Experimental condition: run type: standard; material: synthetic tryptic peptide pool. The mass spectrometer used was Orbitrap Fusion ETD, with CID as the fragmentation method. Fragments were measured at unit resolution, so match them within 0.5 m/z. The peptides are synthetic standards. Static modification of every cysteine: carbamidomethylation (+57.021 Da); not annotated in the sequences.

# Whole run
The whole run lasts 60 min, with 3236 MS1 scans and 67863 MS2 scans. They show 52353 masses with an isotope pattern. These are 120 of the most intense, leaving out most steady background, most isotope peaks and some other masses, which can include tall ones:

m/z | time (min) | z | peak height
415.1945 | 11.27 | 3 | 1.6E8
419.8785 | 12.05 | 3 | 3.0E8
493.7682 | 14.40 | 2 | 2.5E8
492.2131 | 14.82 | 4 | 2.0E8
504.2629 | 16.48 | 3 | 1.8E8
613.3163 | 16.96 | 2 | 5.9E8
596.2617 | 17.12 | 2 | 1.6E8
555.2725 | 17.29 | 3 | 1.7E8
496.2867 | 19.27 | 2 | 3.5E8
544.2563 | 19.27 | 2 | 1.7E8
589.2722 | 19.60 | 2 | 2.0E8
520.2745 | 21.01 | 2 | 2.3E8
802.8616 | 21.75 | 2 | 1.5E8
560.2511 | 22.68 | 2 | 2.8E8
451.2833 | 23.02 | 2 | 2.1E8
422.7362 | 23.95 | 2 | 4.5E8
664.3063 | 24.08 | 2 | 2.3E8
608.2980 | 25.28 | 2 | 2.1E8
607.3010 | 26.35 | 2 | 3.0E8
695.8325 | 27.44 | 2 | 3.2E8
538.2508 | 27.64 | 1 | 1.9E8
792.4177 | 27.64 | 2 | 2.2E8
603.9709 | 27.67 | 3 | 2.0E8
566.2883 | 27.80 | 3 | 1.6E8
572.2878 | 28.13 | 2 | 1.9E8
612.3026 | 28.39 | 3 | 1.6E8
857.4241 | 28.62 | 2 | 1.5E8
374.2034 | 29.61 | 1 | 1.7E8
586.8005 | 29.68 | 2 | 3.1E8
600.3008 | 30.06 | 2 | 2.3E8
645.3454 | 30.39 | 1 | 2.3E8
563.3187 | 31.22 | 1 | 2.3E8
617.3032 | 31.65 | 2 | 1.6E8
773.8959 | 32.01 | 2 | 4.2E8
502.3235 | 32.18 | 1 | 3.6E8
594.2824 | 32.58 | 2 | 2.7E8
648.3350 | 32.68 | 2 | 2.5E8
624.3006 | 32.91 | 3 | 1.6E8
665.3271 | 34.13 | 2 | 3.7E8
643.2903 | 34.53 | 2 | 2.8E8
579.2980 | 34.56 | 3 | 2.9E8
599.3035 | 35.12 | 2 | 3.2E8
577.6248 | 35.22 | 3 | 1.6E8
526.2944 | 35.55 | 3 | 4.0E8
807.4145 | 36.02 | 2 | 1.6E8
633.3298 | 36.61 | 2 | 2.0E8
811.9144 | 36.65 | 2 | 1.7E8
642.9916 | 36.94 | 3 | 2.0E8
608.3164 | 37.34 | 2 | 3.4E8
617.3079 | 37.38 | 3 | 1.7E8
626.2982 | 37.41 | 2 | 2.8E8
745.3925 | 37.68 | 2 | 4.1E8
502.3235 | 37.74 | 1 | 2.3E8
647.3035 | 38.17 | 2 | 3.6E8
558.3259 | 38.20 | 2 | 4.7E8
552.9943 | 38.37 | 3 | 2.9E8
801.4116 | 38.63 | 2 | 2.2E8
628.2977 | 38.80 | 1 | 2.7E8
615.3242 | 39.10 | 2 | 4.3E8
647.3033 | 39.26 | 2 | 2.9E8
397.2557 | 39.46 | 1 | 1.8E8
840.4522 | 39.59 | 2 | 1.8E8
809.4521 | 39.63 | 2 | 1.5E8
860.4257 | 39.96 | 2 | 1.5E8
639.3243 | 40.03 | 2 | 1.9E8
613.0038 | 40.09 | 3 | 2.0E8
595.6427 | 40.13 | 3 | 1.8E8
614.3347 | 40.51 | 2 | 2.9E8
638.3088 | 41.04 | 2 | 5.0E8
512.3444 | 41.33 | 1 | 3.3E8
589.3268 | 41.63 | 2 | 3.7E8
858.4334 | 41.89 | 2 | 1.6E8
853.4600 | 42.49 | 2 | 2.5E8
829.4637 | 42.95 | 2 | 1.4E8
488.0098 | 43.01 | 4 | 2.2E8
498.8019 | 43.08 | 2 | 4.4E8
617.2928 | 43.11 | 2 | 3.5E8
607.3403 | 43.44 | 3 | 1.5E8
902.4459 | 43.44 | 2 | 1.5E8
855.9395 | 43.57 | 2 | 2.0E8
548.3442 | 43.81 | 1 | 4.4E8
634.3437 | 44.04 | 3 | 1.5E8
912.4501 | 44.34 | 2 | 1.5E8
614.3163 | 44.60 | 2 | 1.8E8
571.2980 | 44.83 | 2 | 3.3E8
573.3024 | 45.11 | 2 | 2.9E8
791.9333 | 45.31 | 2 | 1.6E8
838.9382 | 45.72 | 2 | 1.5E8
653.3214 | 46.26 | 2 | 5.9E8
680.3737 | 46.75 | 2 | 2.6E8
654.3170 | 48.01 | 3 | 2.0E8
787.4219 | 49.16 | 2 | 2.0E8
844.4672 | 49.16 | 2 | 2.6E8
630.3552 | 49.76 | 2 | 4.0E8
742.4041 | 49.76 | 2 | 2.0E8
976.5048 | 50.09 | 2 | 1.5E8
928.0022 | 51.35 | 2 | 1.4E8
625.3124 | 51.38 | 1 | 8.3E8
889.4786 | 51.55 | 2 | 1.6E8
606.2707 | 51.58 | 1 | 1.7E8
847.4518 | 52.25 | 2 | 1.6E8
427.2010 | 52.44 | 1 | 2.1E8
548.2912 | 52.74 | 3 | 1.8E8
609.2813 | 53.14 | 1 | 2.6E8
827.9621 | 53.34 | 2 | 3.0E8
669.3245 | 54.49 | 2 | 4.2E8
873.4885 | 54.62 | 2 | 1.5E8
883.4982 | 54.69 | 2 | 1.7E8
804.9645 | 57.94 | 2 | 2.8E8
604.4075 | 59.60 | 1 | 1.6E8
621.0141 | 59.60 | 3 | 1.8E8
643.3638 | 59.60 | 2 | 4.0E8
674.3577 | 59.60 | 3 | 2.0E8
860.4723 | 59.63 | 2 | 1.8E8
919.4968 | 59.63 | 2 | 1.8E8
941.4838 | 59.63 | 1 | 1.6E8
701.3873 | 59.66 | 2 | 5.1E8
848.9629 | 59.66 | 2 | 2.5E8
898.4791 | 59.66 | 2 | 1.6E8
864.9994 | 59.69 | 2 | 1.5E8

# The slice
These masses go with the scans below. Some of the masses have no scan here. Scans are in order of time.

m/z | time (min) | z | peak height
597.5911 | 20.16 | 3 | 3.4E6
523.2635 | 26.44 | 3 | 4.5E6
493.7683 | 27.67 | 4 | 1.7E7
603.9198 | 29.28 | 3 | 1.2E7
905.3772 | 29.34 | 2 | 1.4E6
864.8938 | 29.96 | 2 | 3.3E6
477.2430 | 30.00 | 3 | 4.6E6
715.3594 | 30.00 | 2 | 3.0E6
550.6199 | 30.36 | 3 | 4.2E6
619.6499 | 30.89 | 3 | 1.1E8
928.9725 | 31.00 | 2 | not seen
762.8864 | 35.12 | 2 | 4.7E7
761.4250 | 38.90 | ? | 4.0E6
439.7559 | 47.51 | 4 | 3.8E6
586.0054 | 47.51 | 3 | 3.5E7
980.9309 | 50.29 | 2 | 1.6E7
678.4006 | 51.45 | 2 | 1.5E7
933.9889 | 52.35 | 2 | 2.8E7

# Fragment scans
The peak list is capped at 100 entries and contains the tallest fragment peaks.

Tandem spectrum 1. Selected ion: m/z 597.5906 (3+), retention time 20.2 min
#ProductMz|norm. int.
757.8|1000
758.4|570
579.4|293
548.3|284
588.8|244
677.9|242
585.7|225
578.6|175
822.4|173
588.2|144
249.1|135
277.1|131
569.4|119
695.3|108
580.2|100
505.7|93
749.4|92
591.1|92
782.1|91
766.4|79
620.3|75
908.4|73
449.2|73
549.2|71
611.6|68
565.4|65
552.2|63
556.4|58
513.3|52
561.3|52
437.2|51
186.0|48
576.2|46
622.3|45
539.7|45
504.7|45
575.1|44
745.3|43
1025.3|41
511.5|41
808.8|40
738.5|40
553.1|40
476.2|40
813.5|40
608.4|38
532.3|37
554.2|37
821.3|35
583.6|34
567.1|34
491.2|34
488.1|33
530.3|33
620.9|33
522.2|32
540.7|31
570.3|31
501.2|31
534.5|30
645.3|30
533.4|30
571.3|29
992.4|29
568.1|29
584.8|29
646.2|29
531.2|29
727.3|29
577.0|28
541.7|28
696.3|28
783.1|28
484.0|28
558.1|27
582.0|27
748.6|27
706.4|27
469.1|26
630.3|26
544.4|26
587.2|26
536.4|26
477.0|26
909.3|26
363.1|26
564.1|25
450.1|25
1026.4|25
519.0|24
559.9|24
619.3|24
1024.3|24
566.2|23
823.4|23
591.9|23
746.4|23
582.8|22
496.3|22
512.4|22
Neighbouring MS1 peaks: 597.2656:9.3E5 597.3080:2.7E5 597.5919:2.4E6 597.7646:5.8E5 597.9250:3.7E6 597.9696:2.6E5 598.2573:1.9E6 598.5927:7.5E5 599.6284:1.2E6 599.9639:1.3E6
Proposed sequence: FECDQCGKAFGQSTR (0.95)
Peaks accounted for: 363.1 (y3); 491.2 (y4); 548.3 (y5); 695.3 (y6); 766.4 (y7); 677.9 (y12^2+); 757.8 (y13^2+); 505.7 (y13^3+); 822.4 (y14^2+); 277.1 (b2); 437.2 (b3); 552.2 (b4); 1025.3 (b8); 249.1 (a2); 549.2 (y5 M+1); 696.3 (y6 M+1); 1026.4 (b8 M+1)

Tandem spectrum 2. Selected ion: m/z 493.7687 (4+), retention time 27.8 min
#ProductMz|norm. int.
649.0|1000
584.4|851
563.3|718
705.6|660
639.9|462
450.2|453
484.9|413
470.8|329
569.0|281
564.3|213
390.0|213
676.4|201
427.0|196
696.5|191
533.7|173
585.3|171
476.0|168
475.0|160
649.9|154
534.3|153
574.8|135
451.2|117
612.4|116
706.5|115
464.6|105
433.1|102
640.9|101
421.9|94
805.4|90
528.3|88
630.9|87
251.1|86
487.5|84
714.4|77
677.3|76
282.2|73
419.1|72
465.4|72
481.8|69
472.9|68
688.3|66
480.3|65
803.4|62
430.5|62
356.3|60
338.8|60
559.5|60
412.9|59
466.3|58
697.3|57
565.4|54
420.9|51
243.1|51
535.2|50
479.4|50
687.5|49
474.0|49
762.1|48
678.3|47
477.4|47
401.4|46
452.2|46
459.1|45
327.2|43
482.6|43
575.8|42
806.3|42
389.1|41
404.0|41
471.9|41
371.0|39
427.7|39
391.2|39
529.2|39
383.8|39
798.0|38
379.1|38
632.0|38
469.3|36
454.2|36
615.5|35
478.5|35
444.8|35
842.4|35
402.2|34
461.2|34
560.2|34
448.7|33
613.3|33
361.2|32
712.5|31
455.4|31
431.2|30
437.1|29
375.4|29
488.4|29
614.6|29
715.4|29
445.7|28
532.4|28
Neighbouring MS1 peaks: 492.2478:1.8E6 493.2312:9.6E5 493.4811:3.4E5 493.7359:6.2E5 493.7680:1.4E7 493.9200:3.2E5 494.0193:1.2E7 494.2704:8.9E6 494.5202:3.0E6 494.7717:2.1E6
Proposed sequence: HLQALLETSHQWPKQR (0.99)
Peaks accounted for: 431.2 (y3); 528.3 (y4); 842.4 (y6); 421.9 (y6^2+); 533.7 (y8^2+); 584.4 (y9^2+); 390.0 (y9^3+); 649.0 (y10^2+); 705.6 (y11^2+); 470.8 (y11^3+); 574.8 (y14^3+); 612.4 (y15^3+); 251.1 (b2); 379.1 (b3); 450.2 (b4); 563.3 (b5); 676.4 (b6); 805.4 (b7); 639.9 (y10-H2O^2+); 433.1 (y10^3+ or b4-NH3); 696.5 (y11-H2O^2+ or y5-H2O); 451.2 (b4 M+1); 529.2 (y4 M+1); 564.3 (b5 M+1); 677.3 (b6 M+1); 806.3 (b7 M+1)

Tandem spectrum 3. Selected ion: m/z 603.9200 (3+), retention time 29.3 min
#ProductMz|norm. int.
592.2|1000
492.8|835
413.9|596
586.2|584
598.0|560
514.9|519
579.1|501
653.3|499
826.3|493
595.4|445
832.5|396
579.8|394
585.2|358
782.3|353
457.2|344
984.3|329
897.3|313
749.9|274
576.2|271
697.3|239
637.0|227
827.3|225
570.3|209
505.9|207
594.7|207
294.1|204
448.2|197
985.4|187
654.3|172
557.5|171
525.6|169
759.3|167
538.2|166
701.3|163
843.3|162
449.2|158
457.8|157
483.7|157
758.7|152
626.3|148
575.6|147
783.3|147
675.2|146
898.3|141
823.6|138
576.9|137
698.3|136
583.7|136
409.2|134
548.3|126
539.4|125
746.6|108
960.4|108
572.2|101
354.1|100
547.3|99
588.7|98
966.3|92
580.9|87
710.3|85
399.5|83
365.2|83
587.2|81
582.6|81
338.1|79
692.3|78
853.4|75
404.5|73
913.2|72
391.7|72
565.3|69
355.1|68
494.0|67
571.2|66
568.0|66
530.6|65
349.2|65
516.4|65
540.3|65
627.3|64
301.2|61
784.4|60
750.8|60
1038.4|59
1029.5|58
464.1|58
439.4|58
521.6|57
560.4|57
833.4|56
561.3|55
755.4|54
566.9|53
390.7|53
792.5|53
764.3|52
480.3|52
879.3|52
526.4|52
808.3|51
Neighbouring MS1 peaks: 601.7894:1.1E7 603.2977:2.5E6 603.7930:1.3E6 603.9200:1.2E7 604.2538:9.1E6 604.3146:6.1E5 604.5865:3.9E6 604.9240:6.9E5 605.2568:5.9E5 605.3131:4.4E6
Proposed sequence: YHLPDAESDEDEDFK (0.99)
Peaks accounted for: 294.1 (y2); 409.2 (y3); 538.2 (y4); 653.3 (y5); 782.3 (y6); 391.7 (y6^2+); 897.3 (y7); 984.3 (y8); 492.8 (y8^2+); 557.5 (y9^2+); 755.4 (y13^2+); 301.2 (b2); 626.3 (b5); 697.3 (b6); 826.3 (b7); 413.9 (b7^2+); 457.2 (b8^2+); 514.9 (b9^2+); 579.1 (b10^2+); 637.0 (b11^2+); 701.3 (b12^2+); 758.7 (b13^2+); 832.5 (b14^2+); 764.3 (y6-H2O); 808.3 (b7-H2O); 448.2 (b8-H2O^2+); 505.9 (b9-H2O^2+); 570.3 (b10-H2O^2+); 749.9 (b13-H2O^2+); 598.0 (parent-H2O^3+); 627.3 (b5 M+1); 654.3 (y5 M+1); 698.3 (b6 M+1); 783.3 (y6 M+1); 827.3 (b7 M+1); 898.3 (y7 M+1); 985.4 (y8 M+1)

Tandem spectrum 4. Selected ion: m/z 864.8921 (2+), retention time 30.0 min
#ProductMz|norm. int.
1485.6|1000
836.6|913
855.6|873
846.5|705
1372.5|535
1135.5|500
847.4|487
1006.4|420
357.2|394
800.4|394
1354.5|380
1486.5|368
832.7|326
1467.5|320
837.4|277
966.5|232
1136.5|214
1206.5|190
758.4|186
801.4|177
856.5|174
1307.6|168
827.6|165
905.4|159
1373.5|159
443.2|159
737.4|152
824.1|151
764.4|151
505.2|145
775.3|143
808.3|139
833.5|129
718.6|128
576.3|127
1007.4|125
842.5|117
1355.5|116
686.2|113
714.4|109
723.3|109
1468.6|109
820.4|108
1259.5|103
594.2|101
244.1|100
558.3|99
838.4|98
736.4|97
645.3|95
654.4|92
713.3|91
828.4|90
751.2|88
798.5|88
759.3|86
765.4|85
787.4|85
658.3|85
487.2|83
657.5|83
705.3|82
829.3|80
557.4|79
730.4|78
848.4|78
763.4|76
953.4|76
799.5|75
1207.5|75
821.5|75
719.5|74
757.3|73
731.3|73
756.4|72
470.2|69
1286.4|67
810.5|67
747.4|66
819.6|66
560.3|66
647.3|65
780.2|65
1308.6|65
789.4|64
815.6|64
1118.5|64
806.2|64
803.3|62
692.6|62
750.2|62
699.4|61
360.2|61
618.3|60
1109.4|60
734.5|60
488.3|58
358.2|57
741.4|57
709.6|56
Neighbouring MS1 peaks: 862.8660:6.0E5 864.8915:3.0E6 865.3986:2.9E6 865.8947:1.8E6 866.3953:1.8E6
Proposed sequence: EYETAETM(+15.99)CQILPK (0.99)
Peaks accounted for: 244.1 (y2); 357.2 (y3); 470.2 (y4); 758.4 (y6); 905.4 (y7); 1006.4 (y8); 1135.5 (y9); 1206.5 (y10); 1307.6 (y11); 654.4 (y11^2+); 800.4 (y13^2+); 594.2 (b5); 723.3 (b6); 1259.5 (b10); 1372.5 (b11); 1485.6 (b12); 741.4 (y6-NH3); 1118.5 (y9-NH3); 505.2 (b4-H2O); 705.3 (b6-H2O); 806.2 (b7-H2O); 953.4 (b8-H2O); 1354.5 (b11-H2O); 1467.5 (b12-H2O); 855.6 (parent-H2O^2+); 358.2 (y3 M+1); 759.3 (y6 M+1); 1007.4 (y8 M+1); 1136.5 (y9 M+1); 1207.5 (y10 M+1); 1308.6 (y11 M+1); 1373.5 (b11 M+1); 1486.5 (b12 M+1)

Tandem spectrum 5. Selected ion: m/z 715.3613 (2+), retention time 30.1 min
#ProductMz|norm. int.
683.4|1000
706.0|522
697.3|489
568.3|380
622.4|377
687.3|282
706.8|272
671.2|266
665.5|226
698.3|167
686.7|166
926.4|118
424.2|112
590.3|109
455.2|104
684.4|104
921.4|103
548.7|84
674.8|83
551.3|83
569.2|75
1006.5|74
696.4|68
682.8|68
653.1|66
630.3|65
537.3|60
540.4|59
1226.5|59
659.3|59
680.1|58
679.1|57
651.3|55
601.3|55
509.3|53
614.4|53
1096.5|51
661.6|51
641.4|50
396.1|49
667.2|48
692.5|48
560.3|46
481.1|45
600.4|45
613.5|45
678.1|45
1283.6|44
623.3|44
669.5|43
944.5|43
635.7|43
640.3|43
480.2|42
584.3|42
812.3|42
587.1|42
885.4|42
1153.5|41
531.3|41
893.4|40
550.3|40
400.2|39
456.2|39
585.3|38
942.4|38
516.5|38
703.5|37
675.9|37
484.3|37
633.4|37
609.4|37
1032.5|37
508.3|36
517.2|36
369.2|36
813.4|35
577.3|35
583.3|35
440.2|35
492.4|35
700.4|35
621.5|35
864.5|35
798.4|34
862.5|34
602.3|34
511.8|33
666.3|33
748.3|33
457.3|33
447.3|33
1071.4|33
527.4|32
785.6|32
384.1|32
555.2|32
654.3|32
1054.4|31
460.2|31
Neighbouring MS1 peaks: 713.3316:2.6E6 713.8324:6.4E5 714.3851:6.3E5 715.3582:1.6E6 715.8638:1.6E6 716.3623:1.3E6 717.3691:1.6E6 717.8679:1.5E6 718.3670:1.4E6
Proposed sequence: GEFGLNM(+15.99)KLGYGK (0.99)
Peaks accounted for: 424.2 (y4); 537.3 (y5); 665.5 (y6); 926.4 (y8); 548.7 (y10^2+); 622.4 (y11^2+); 687.3 (y12^2+); 893.4 (b8); 1006.5 (b9); 1283.6 (b12); 601.3 (b6-NH3); 748.3 (b7-NH3); 590.3 (a6); 706.0 (parent-H2O^2+)

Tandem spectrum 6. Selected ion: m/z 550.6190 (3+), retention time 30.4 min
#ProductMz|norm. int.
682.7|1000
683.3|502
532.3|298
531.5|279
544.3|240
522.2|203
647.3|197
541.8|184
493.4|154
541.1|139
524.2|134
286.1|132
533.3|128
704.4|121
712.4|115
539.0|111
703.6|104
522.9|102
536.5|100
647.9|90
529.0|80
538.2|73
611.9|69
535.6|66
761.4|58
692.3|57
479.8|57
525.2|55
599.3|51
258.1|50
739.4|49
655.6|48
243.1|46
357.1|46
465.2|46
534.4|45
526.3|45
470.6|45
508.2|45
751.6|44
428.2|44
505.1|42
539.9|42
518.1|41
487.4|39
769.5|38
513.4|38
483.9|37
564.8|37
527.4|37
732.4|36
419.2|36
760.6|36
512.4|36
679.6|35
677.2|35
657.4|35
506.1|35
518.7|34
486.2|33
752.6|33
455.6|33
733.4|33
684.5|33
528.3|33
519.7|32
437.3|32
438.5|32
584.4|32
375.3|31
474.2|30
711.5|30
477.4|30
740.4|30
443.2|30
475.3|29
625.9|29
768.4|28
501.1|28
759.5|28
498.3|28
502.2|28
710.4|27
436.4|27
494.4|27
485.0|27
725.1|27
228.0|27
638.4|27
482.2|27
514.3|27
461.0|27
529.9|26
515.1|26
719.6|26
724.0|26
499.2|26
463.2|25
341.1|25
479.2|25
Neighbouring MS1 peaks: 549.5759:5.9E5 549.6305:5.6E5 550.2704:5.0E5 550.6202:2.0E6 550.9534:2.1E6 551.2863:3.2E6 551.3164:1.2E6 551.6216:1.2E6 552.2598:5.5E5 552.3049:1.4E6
Proposed sequence: DGIAARGPGYGIM(+15.99)SIR (0.99)
Peaks accounted for: 375.3 (y3); 522.2 (y4); 647.3 (y12^2+); 682.7 (y13^2+); 493.4 (y14^3+); 286.1 (b3); 584.4 (b6)

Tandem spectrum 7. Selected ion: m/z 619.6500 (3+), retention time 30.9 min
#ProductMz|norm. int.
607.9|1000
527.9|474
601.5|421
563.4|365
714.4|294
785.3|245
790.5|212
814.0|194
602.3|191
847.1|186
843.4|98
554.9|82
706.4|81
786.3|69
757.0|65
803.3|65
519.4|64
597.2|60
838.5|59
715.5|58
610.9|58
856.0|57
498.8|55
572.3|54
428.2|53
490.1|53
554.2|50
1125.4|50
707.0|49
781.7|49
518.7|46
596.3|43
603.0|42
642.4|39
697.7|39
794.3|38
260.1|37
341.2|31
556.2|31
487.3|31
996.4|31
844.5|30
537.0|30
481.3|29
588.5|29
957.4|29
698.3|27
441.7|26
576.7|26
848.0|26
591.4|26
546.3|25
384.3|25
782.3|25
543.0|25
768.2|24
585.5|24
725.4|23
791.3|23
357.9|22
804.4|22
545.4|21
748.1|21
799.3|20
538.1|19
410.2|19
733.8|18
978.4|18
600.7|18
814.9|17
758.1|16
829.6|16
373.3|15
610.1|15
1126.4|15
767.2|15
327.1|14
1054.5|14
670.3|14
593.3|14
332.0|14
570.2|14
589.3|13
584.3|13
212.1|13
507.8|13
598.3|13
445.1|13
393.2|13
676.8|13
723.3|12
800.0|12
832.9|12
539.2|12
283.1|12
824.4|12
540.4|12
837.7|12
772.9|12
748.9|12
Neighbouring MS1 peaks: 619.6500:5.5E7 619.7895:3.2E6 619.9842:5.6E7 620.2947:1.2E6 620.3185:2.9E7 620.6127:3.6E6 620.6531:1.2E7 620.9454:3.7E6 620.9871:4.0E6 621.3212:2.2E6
Proposed sequence: ETNTKNDPNELNNLIK (0.99)
Peaks accounted for: 260.1 (y2); 487.3 (y4); 601.5 (y5); 714.4 (y6); 843.4 (y7); 957.4 (y8); 527.9 (y9^2+); 585.5 (y10^2+); 642.4 (y11^2+); 706.4 (y12^2+); 757.0 (y13^2+); 814.0 (y14^2+); 803.3 (b7); 572.3 (b10^2+); 428.2 (b4-H2O); 556.2 (b5-H2O); 785.3 (b7-H2O); 563.4 (b10-H2O^2+); 790.5 (b14-H2O^2+); 847.1 (b15-H2O^2+); 602.3 (y5 M+1); 715.5 (y6 M+1); 804.4 (b7 M+1); 844.5 (y7 M+1)

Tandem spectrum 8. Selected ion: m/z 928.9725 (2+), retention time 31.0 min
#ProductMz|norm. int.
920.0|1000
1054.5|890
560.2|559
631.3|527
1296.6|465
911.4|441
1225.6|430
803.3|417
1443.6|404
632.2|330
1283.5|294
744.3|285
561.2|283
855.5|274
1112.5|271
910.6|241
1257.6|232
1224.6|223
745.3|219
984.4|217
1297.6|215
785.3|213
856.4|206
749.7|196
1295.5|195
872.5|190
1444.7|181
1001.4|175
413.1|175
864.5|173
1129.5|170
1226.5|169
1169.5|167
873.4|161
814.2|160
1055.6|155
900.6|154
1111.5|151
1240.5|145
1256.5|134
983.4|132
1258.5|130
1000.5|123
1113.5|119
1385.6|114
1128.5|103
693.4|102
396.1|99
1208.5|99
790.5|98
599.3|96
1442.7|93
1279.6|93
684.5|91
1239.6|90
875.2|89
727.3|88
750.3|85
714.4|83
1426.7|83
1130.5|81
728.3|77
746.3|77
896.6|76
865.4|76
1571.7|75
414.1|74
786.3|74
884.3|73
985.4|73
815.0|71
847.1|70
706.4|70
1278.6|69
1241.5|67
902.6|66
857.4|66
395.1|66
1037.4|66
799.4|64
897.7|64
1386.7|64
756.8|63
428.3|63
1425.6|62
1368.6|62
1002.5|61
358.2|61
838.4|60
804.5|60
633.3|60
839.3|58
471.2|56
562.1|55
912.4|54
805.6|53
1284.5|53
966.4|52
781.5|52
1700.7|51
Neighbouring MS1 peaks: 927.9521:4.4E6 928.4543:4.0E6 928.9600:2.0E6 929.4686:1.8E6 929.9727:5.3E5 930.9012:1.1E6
The same neutral mass as scan 7, at another charge and at about the same time. Recurring here: scan 7's b7, y6, y12^2+, y13^2+ and y14^2+.
Proposed sequence: ETNTKNDPNELNNLIK (0.99)
Peaks accounted for: 714.4 (y6); 1054.5 (y9); 1169.5 (y10); 1283.5 (y11); 706.4 (y12^2+); 756.8 (y13^2+); 814.2 (y14^2+); 864.5 (y15^2+); 803.3 (b7); 1256.5 (b11); 1037.4 (y9-NH3); 428.3 (b4-H2O); 785.3 (b7-H2O); 1239.6 (b11-NH3); 920.0 (parent-H2O^2+); 804.5 (b7 M+1); 1055.6 (y9 M+1); 1284.5 (y11 M+1)

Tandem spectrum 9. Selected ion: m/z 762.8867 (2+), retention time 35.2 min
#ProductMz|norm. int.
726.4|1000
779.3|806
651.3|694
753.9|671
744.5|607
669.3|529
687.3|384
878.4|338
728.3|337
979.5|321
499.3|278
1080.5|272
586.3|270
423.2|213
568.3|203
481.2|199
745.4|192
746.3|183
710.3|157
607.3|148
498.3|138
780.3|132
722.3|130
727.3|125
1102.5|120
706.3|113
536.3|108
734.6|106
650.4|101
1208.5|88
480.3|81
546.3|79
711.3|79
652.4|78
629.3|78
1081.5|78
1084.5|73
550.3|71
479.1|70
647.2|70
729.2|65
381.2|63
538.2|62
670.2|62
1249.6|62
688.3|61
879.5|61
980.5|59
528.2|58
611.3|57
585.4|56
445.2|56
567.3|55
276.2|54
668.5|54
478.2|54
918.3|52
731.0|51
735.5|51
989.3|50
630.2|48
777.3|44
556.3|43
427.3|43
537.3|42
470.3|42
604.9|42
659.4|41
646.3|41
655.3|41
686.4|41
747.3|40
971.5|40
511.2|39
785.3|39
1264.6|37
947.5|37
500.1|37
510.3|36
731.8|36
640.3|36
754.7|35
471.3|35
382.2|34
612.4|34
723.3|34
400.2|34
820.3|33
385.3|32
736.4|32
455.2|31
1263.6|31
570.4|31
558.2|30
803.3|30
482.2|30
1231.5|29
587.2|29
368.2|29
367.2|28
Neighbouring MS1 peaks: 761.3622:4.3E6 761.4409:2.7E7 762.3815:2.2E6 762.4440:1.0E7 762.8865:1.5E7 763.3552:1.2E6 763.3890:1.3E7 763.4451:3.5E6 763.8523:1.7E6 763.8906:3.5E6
Proposed sequence: SGATQTTVGDALFTR (0.99)
Peaks accounted for: 276.2 (y2); 423.2 (y3); 536.3 (y4); 607.3 (y5); 722.3 (y6); 779.3 (y7); 878.4 (y8); 979.5 (y9); 1080.5 (y10); 1208.5 (y11); 445.2 (b5); 546.3 (b6); 647.2 (b7); 746.3 (b8); 803.3 (b9); 918.3 (b10); 989.3 (b11); 1102.5 (b12); 1249.6 (b13); 481.2 (y9-H2O^2+); 710.3 (y14-H2O^2+); 528.2 (b6-H2O); 629.3 (b7-H2O); 728.3 (b8-H2O); 785.3 (b9-H2O); 971.5 (b11-H2O); 1084.5 (b12-H2O); 1231.5 (b13-H2O); 753.9 (parent-H2O^2+); 537.3 (y4 M+1); 723.3 (y6 M+1); 747.3 (b8 M+1); 780.3 (y7 M+1); 879.5 (y8 M+1); 980.5 (y9 M+1); 1081.5 (y10 M+1)

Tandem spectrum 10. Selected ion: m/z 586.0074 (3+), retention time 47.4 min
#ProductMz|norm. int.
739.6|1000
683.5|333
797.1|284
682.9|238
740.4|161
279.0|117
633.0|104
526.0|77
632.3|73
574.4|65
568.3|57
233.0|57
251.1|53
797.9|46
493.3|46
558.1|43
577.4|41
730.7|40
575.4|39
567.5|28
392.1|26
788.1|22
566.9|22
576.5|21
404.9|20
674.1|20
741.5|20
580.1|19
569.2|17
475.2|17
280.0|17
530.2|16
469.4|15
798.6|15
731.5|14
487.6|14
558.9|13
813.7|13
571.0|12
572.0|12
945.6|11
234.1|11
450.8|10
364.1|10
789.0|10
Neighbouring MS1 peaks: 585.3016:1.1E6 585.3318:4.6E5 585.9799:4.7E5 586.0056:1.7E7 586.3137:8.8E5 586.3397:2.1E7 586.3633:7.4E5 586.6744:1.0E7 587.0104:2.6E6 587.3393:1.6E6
Proposed sequence: YDITNVLEGIHLIKK (0.99)
Peaks accounted for: 404.9 (y7^2+); 632.3 (y11^2+); 682.9 (y12^2+); 739.6 (y13^2+); 797.1 (y14^2+); 279.0 (b2); 392.1 (b3); 788.1 (y14-H2O^2+)

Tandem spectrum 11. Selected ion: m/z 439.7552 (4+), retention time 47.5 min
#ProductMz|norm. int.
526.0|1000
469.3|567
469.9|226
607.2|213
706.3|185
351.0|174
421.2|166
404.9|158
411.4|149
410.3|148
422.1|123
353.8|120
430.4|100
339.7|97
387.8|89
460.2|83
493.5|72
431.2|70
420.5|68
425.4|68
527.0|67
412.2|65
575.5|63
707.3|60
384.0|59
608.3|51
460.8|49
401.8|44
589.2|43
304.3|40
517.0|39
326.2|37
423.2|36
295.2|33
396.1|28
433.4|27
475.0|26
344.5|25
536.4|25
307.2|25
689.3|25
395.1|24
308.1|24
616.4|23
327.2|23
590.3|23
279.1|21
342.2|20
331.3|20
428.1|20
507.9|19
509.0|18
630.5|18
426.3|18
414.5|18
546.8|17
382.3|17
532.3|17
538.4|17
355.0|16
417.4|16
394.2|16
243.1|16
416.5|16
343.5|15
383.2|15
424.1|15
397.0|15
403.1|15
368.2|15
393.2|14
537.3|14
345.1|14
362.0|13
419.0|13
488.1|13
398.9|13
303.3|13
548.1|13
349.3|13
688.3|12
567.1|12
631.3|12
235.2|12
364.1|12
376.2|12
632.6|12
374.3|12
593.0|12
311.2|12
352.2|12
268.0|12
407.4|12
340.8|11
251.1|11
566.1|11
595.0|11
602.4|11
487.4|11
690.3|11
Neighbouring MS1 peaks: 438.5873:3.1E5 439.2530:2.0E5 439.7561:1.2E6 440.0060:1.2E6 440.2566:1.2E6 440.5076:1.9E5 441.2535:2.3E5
Proposed sequence: YDITNVLEGIHLIKK (0.99)
Peaks accounted for: 404.9 (y7^2+); 469.3 (y8^2+); 526.0 (y9^2+); 351.0 (y9^3+); 575.5 (y10^2+); 279.1 (b2); 607.2 (b5); 706.3 (b6); 353.8 (b6^2+); 410.3 (b7^2+); 460.2 (y8-H2O^2+); 608.3 (b5 M+1); 707.3 (b6 M+1)

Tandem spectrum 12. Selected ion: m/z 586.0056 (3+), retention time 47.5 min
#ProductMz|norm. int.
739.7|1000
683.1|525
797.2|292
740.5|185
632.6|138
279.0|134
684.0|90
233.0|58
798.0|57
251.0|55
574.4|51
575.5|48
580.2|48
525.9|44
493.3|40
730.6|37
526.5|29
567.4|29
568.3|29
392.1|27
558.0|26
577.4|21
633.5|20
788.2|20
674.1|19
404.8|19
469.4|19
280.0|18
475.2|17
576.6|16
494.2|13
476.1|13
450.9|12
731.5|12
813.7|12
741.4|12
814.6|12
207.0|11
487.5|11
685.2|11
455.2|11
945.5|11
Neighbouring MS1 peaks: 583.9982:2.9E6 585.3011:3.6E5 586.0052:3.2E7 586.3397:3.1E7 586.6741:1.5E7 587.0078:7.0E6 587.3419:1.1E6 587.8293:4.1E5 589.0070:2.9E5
Same precursor as scan 10 and at about the same time. Recurring here: scan 10's b2, b3, y11^2+, y12^2+, y13^2+ and y14^2+.
Proposed sequence: YDITNVLEGIHLIKK (0.99)
Peaks accounted for: 632.6 (y11^2+); 683.1 (y12^2+); 739.7 (y13^2+); 797.2 (y14^2+); 279.0 (b2); 392.1 (b3); 493.3 (b4); 730.6 (y13-H2O^2+); 580.2 (parent-H2O^3+); 494.2 (b4 M+1)

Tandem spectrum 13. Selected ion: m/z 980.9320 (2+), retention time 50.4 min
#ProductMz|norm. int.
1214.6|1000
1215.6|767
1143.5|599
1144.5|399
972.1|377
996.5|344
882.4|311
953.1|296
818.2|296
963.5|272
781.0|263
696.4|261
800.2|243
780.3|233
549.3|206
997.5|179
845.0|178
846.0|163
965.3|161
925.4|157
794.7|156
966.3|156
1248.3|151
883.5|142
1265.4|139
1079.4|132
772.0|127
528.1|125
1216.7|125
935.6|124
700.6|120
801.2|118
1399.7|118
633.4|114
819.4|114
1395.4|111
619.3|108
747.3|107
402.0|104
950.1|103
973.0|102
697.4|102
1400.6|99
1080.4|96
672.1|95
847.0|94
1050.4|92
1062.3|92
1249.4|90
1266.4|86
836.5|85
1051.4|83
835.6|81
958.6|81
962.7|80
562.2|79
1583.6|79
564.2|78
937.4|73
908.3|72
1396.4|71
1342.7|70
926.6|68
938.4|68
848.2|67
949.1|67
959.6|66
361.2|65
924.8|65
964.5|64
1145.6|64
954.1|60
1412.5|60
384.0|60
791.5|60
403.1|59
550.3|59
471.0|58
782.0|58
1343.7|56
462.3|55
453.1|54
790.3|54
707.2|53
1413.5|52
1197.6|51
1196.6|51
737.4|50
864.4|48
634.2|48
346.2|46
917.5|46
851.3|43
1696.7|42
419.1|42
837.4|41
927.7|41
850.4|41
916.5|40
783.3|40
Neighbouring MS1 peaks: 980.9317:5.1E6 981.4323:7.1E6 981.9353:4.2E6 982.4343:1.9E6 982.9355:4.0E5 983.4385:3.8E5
Proposed sequence: no confident match

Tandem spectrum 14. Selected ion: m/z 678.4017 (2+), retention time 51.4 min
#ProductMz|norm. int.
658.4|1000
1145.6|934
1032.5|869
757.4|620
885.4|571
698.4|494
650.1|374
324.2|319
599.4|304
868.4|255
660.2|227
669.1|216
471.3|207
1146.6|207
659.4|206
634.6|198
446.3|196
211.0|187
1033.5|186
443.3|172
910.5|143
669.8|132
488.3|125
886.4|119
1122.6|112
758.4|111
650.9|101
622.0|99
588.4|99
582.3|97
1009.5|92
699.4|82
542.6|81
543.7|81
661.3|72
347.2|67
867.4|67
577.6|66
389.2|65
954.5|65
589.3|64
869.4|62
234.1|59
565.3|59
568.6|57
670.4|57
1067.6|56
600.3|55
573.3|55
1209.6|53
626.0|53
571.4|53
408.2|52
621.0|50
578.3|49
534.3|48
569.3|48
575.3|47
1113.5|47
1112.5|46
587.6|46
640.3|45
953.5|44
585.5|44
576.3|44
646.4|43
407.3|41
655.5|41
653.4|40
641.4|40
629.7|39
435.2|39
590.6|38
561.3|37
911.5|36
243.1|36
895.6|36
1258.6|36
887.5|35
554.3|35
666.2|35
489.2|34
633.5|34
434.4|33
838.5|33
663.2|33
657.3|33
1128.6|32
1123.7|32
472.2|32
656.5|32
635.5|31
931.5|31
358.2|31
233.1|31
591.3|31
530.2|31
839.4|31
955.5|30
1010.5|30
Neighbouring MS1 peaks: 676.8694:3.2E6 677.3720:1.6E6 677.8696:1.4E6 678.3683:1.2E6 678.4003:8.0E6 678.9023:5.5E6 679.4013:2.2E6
Proposed sequence: PILFQVPDVLSK (0.99)
Peaks accounted for: 234.1 (y2); 347.2 (y3); 446.3 (y4); 561.3 (y5); 658.4 (y6); 757.4 (y7); 885.4 (y8); 1032.5 (y9); 1145.6 (y10); 1258.6 (y11); 211.0 (b2); 324.2 (b3); 471.3 (b4); 599.4 (b5); 698.4 (b6); 910.5 (b8); 1009.5 (b9); 1122.6 (b10); 1209.6 (b11); 640.3 (y6-H2O); 867.4 (y8-H2O); 868.4 (y8-NH3); 1128.6 (y10-NH3); 582.3 (b5-NH3); 571.4 (a5); 443.3 (a4 or y8^2+); 669.1 (parent-H2O^2+); 472.2 (b4 M+1); 600.3 (b5 M+1); 659.4 (y6 M+1); 699.4 (b6 M+1); 758.4 (y7 M+1); 869.4 (y8-NH3 M+1); 886.4 (y8 M+1); 911.5 (b8 M+1); 1010.5 (b9 M+1); 1033.5 (y9 M+1); 1123.7 (b10 M+1); 1146.6 (y10 M+1)

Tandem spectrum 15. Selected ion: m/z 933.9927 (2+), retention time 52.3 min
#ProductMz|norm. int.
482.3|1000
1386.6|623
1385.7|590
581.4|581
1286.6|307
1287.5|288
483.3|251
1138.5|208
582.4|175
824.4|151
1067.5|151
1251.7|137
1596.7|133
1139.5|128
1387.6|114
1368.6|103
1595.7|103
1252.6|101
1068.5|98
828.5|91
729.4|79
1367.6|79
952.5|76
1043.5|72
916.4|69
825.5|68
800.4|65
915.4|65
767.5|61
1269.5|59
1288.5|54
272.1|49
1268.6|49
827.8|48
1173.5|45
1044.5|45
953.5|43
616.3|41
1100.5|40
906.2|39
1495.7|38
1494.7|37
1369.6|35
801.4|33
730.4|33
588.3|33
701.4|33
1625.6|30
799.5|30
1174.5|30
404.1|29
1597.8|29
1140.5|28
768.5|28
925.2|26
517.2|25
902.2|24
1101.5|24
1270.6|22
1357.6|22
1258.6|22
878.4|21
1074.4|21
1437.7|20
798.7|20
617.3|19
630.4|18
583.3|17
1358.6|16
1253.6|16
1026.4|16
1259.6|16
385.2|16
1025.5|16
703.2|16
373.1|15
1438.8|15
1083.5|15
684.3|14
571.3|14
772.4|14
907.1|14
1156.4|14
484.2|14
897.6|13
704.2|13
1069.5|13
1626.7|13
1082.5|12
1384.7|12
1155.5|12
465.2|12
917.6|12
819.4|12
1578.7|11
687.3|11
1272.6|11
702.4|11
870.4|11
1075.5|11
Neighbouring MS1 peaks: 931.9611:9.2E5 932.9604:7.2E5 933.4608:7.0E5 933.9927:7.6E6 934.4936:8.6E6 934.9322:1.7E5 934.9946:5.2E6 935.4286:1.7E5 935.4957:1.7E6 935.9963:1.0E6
Proposed sequence: LVCGWLADQGWVPLPR (0.99)
Peaks accounted for: 272.1 (y2); 385.2 (y3); 482.3 (y4); 581.4 (y5); 767.5 (y6); 824.4 (y7); 952.5 (y8); 1067.5 (y9); 1138.5 (y10); 1251.7 (y11); 1437.7 (y12); 1494.7 (y13); 827.8 (y14^2+); 616.3 (b5); 729.4 (b6); 800.4 (b7); 915.4 (b8); 1043.5 (b9); 1100.5 (b10); 1286.6 (b11); 1385.7 (b12); 1595.7 (b14); 1268.6 (b11-H2O); 1269.5 (b11-NH3); 1367.6 (b12-H2O); 1368.6 (b12-NH3); 588.3 (a5); 701.4 (a6); 1258.6 (a11); 1357.6 (a12); 925.2 (parent-H2O^2+); 483.3 (y4 M+1); 582.4 (y5 M+1); 617.3 (b5 M+1); 730.4 (b6 M+1); 768.5 (y6 M+1); 801.4 (b7 M+1); 825.5 (y7 M+1); 953.5 (y8 M+1); 1044.5 (b9 M+1); 1068.5 (y9 M+1); 1101.5 (b10 M+1); 1139.5 (y10 M+1); 1252.6 (y11 M+1); 1270.6 (b11-NH3 M+1); 1287.5 (b11 M+1); 1369.6 (b12-NH3 M+1); 1386.6 (b12 M+1); 1438.8 (y12 M+1); 1495.7 (y13 M+1)

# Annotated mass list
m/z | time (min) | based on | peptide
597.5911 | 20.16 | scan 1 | FECDQCGKAFGQSTR
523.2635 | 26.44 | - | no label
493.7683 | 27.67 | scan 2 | HLQALLETSHQWPKQR
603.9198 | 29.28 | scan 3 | YHLPDAESDEDEDFK
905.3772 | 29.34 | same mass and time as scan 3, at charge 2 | YHLPDAESDEDEDFK
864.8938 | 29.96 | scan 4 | EYETAETM(+15.99)CQILPK
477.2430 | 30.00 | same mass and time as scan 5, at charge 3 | GEFGLNM(+15.99)KLGYGK
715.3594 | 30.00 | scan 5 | GEFGLNM(+15.99)KLGYGK
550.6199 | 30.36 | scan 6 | DGIAARGPGYGIM(+15.99)SIR
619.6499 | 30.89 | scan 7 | ETNTKNDPNELNNLIK
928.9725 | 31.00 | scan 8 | ETNTKNDPNELNNLIK
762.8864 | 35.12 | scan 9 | SGATQTTVGDALFTR
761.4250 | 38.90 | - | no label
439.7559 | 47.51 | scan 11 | YDITNVLEGIHLIKK
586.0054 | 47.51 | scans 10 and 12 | YDITNVLEGIHLIKK
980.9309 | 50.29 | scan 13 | no label
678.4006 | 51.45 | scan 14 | PILFQVPDVLSK
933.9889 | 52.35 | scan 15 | LVCGWLADQGWVPLPR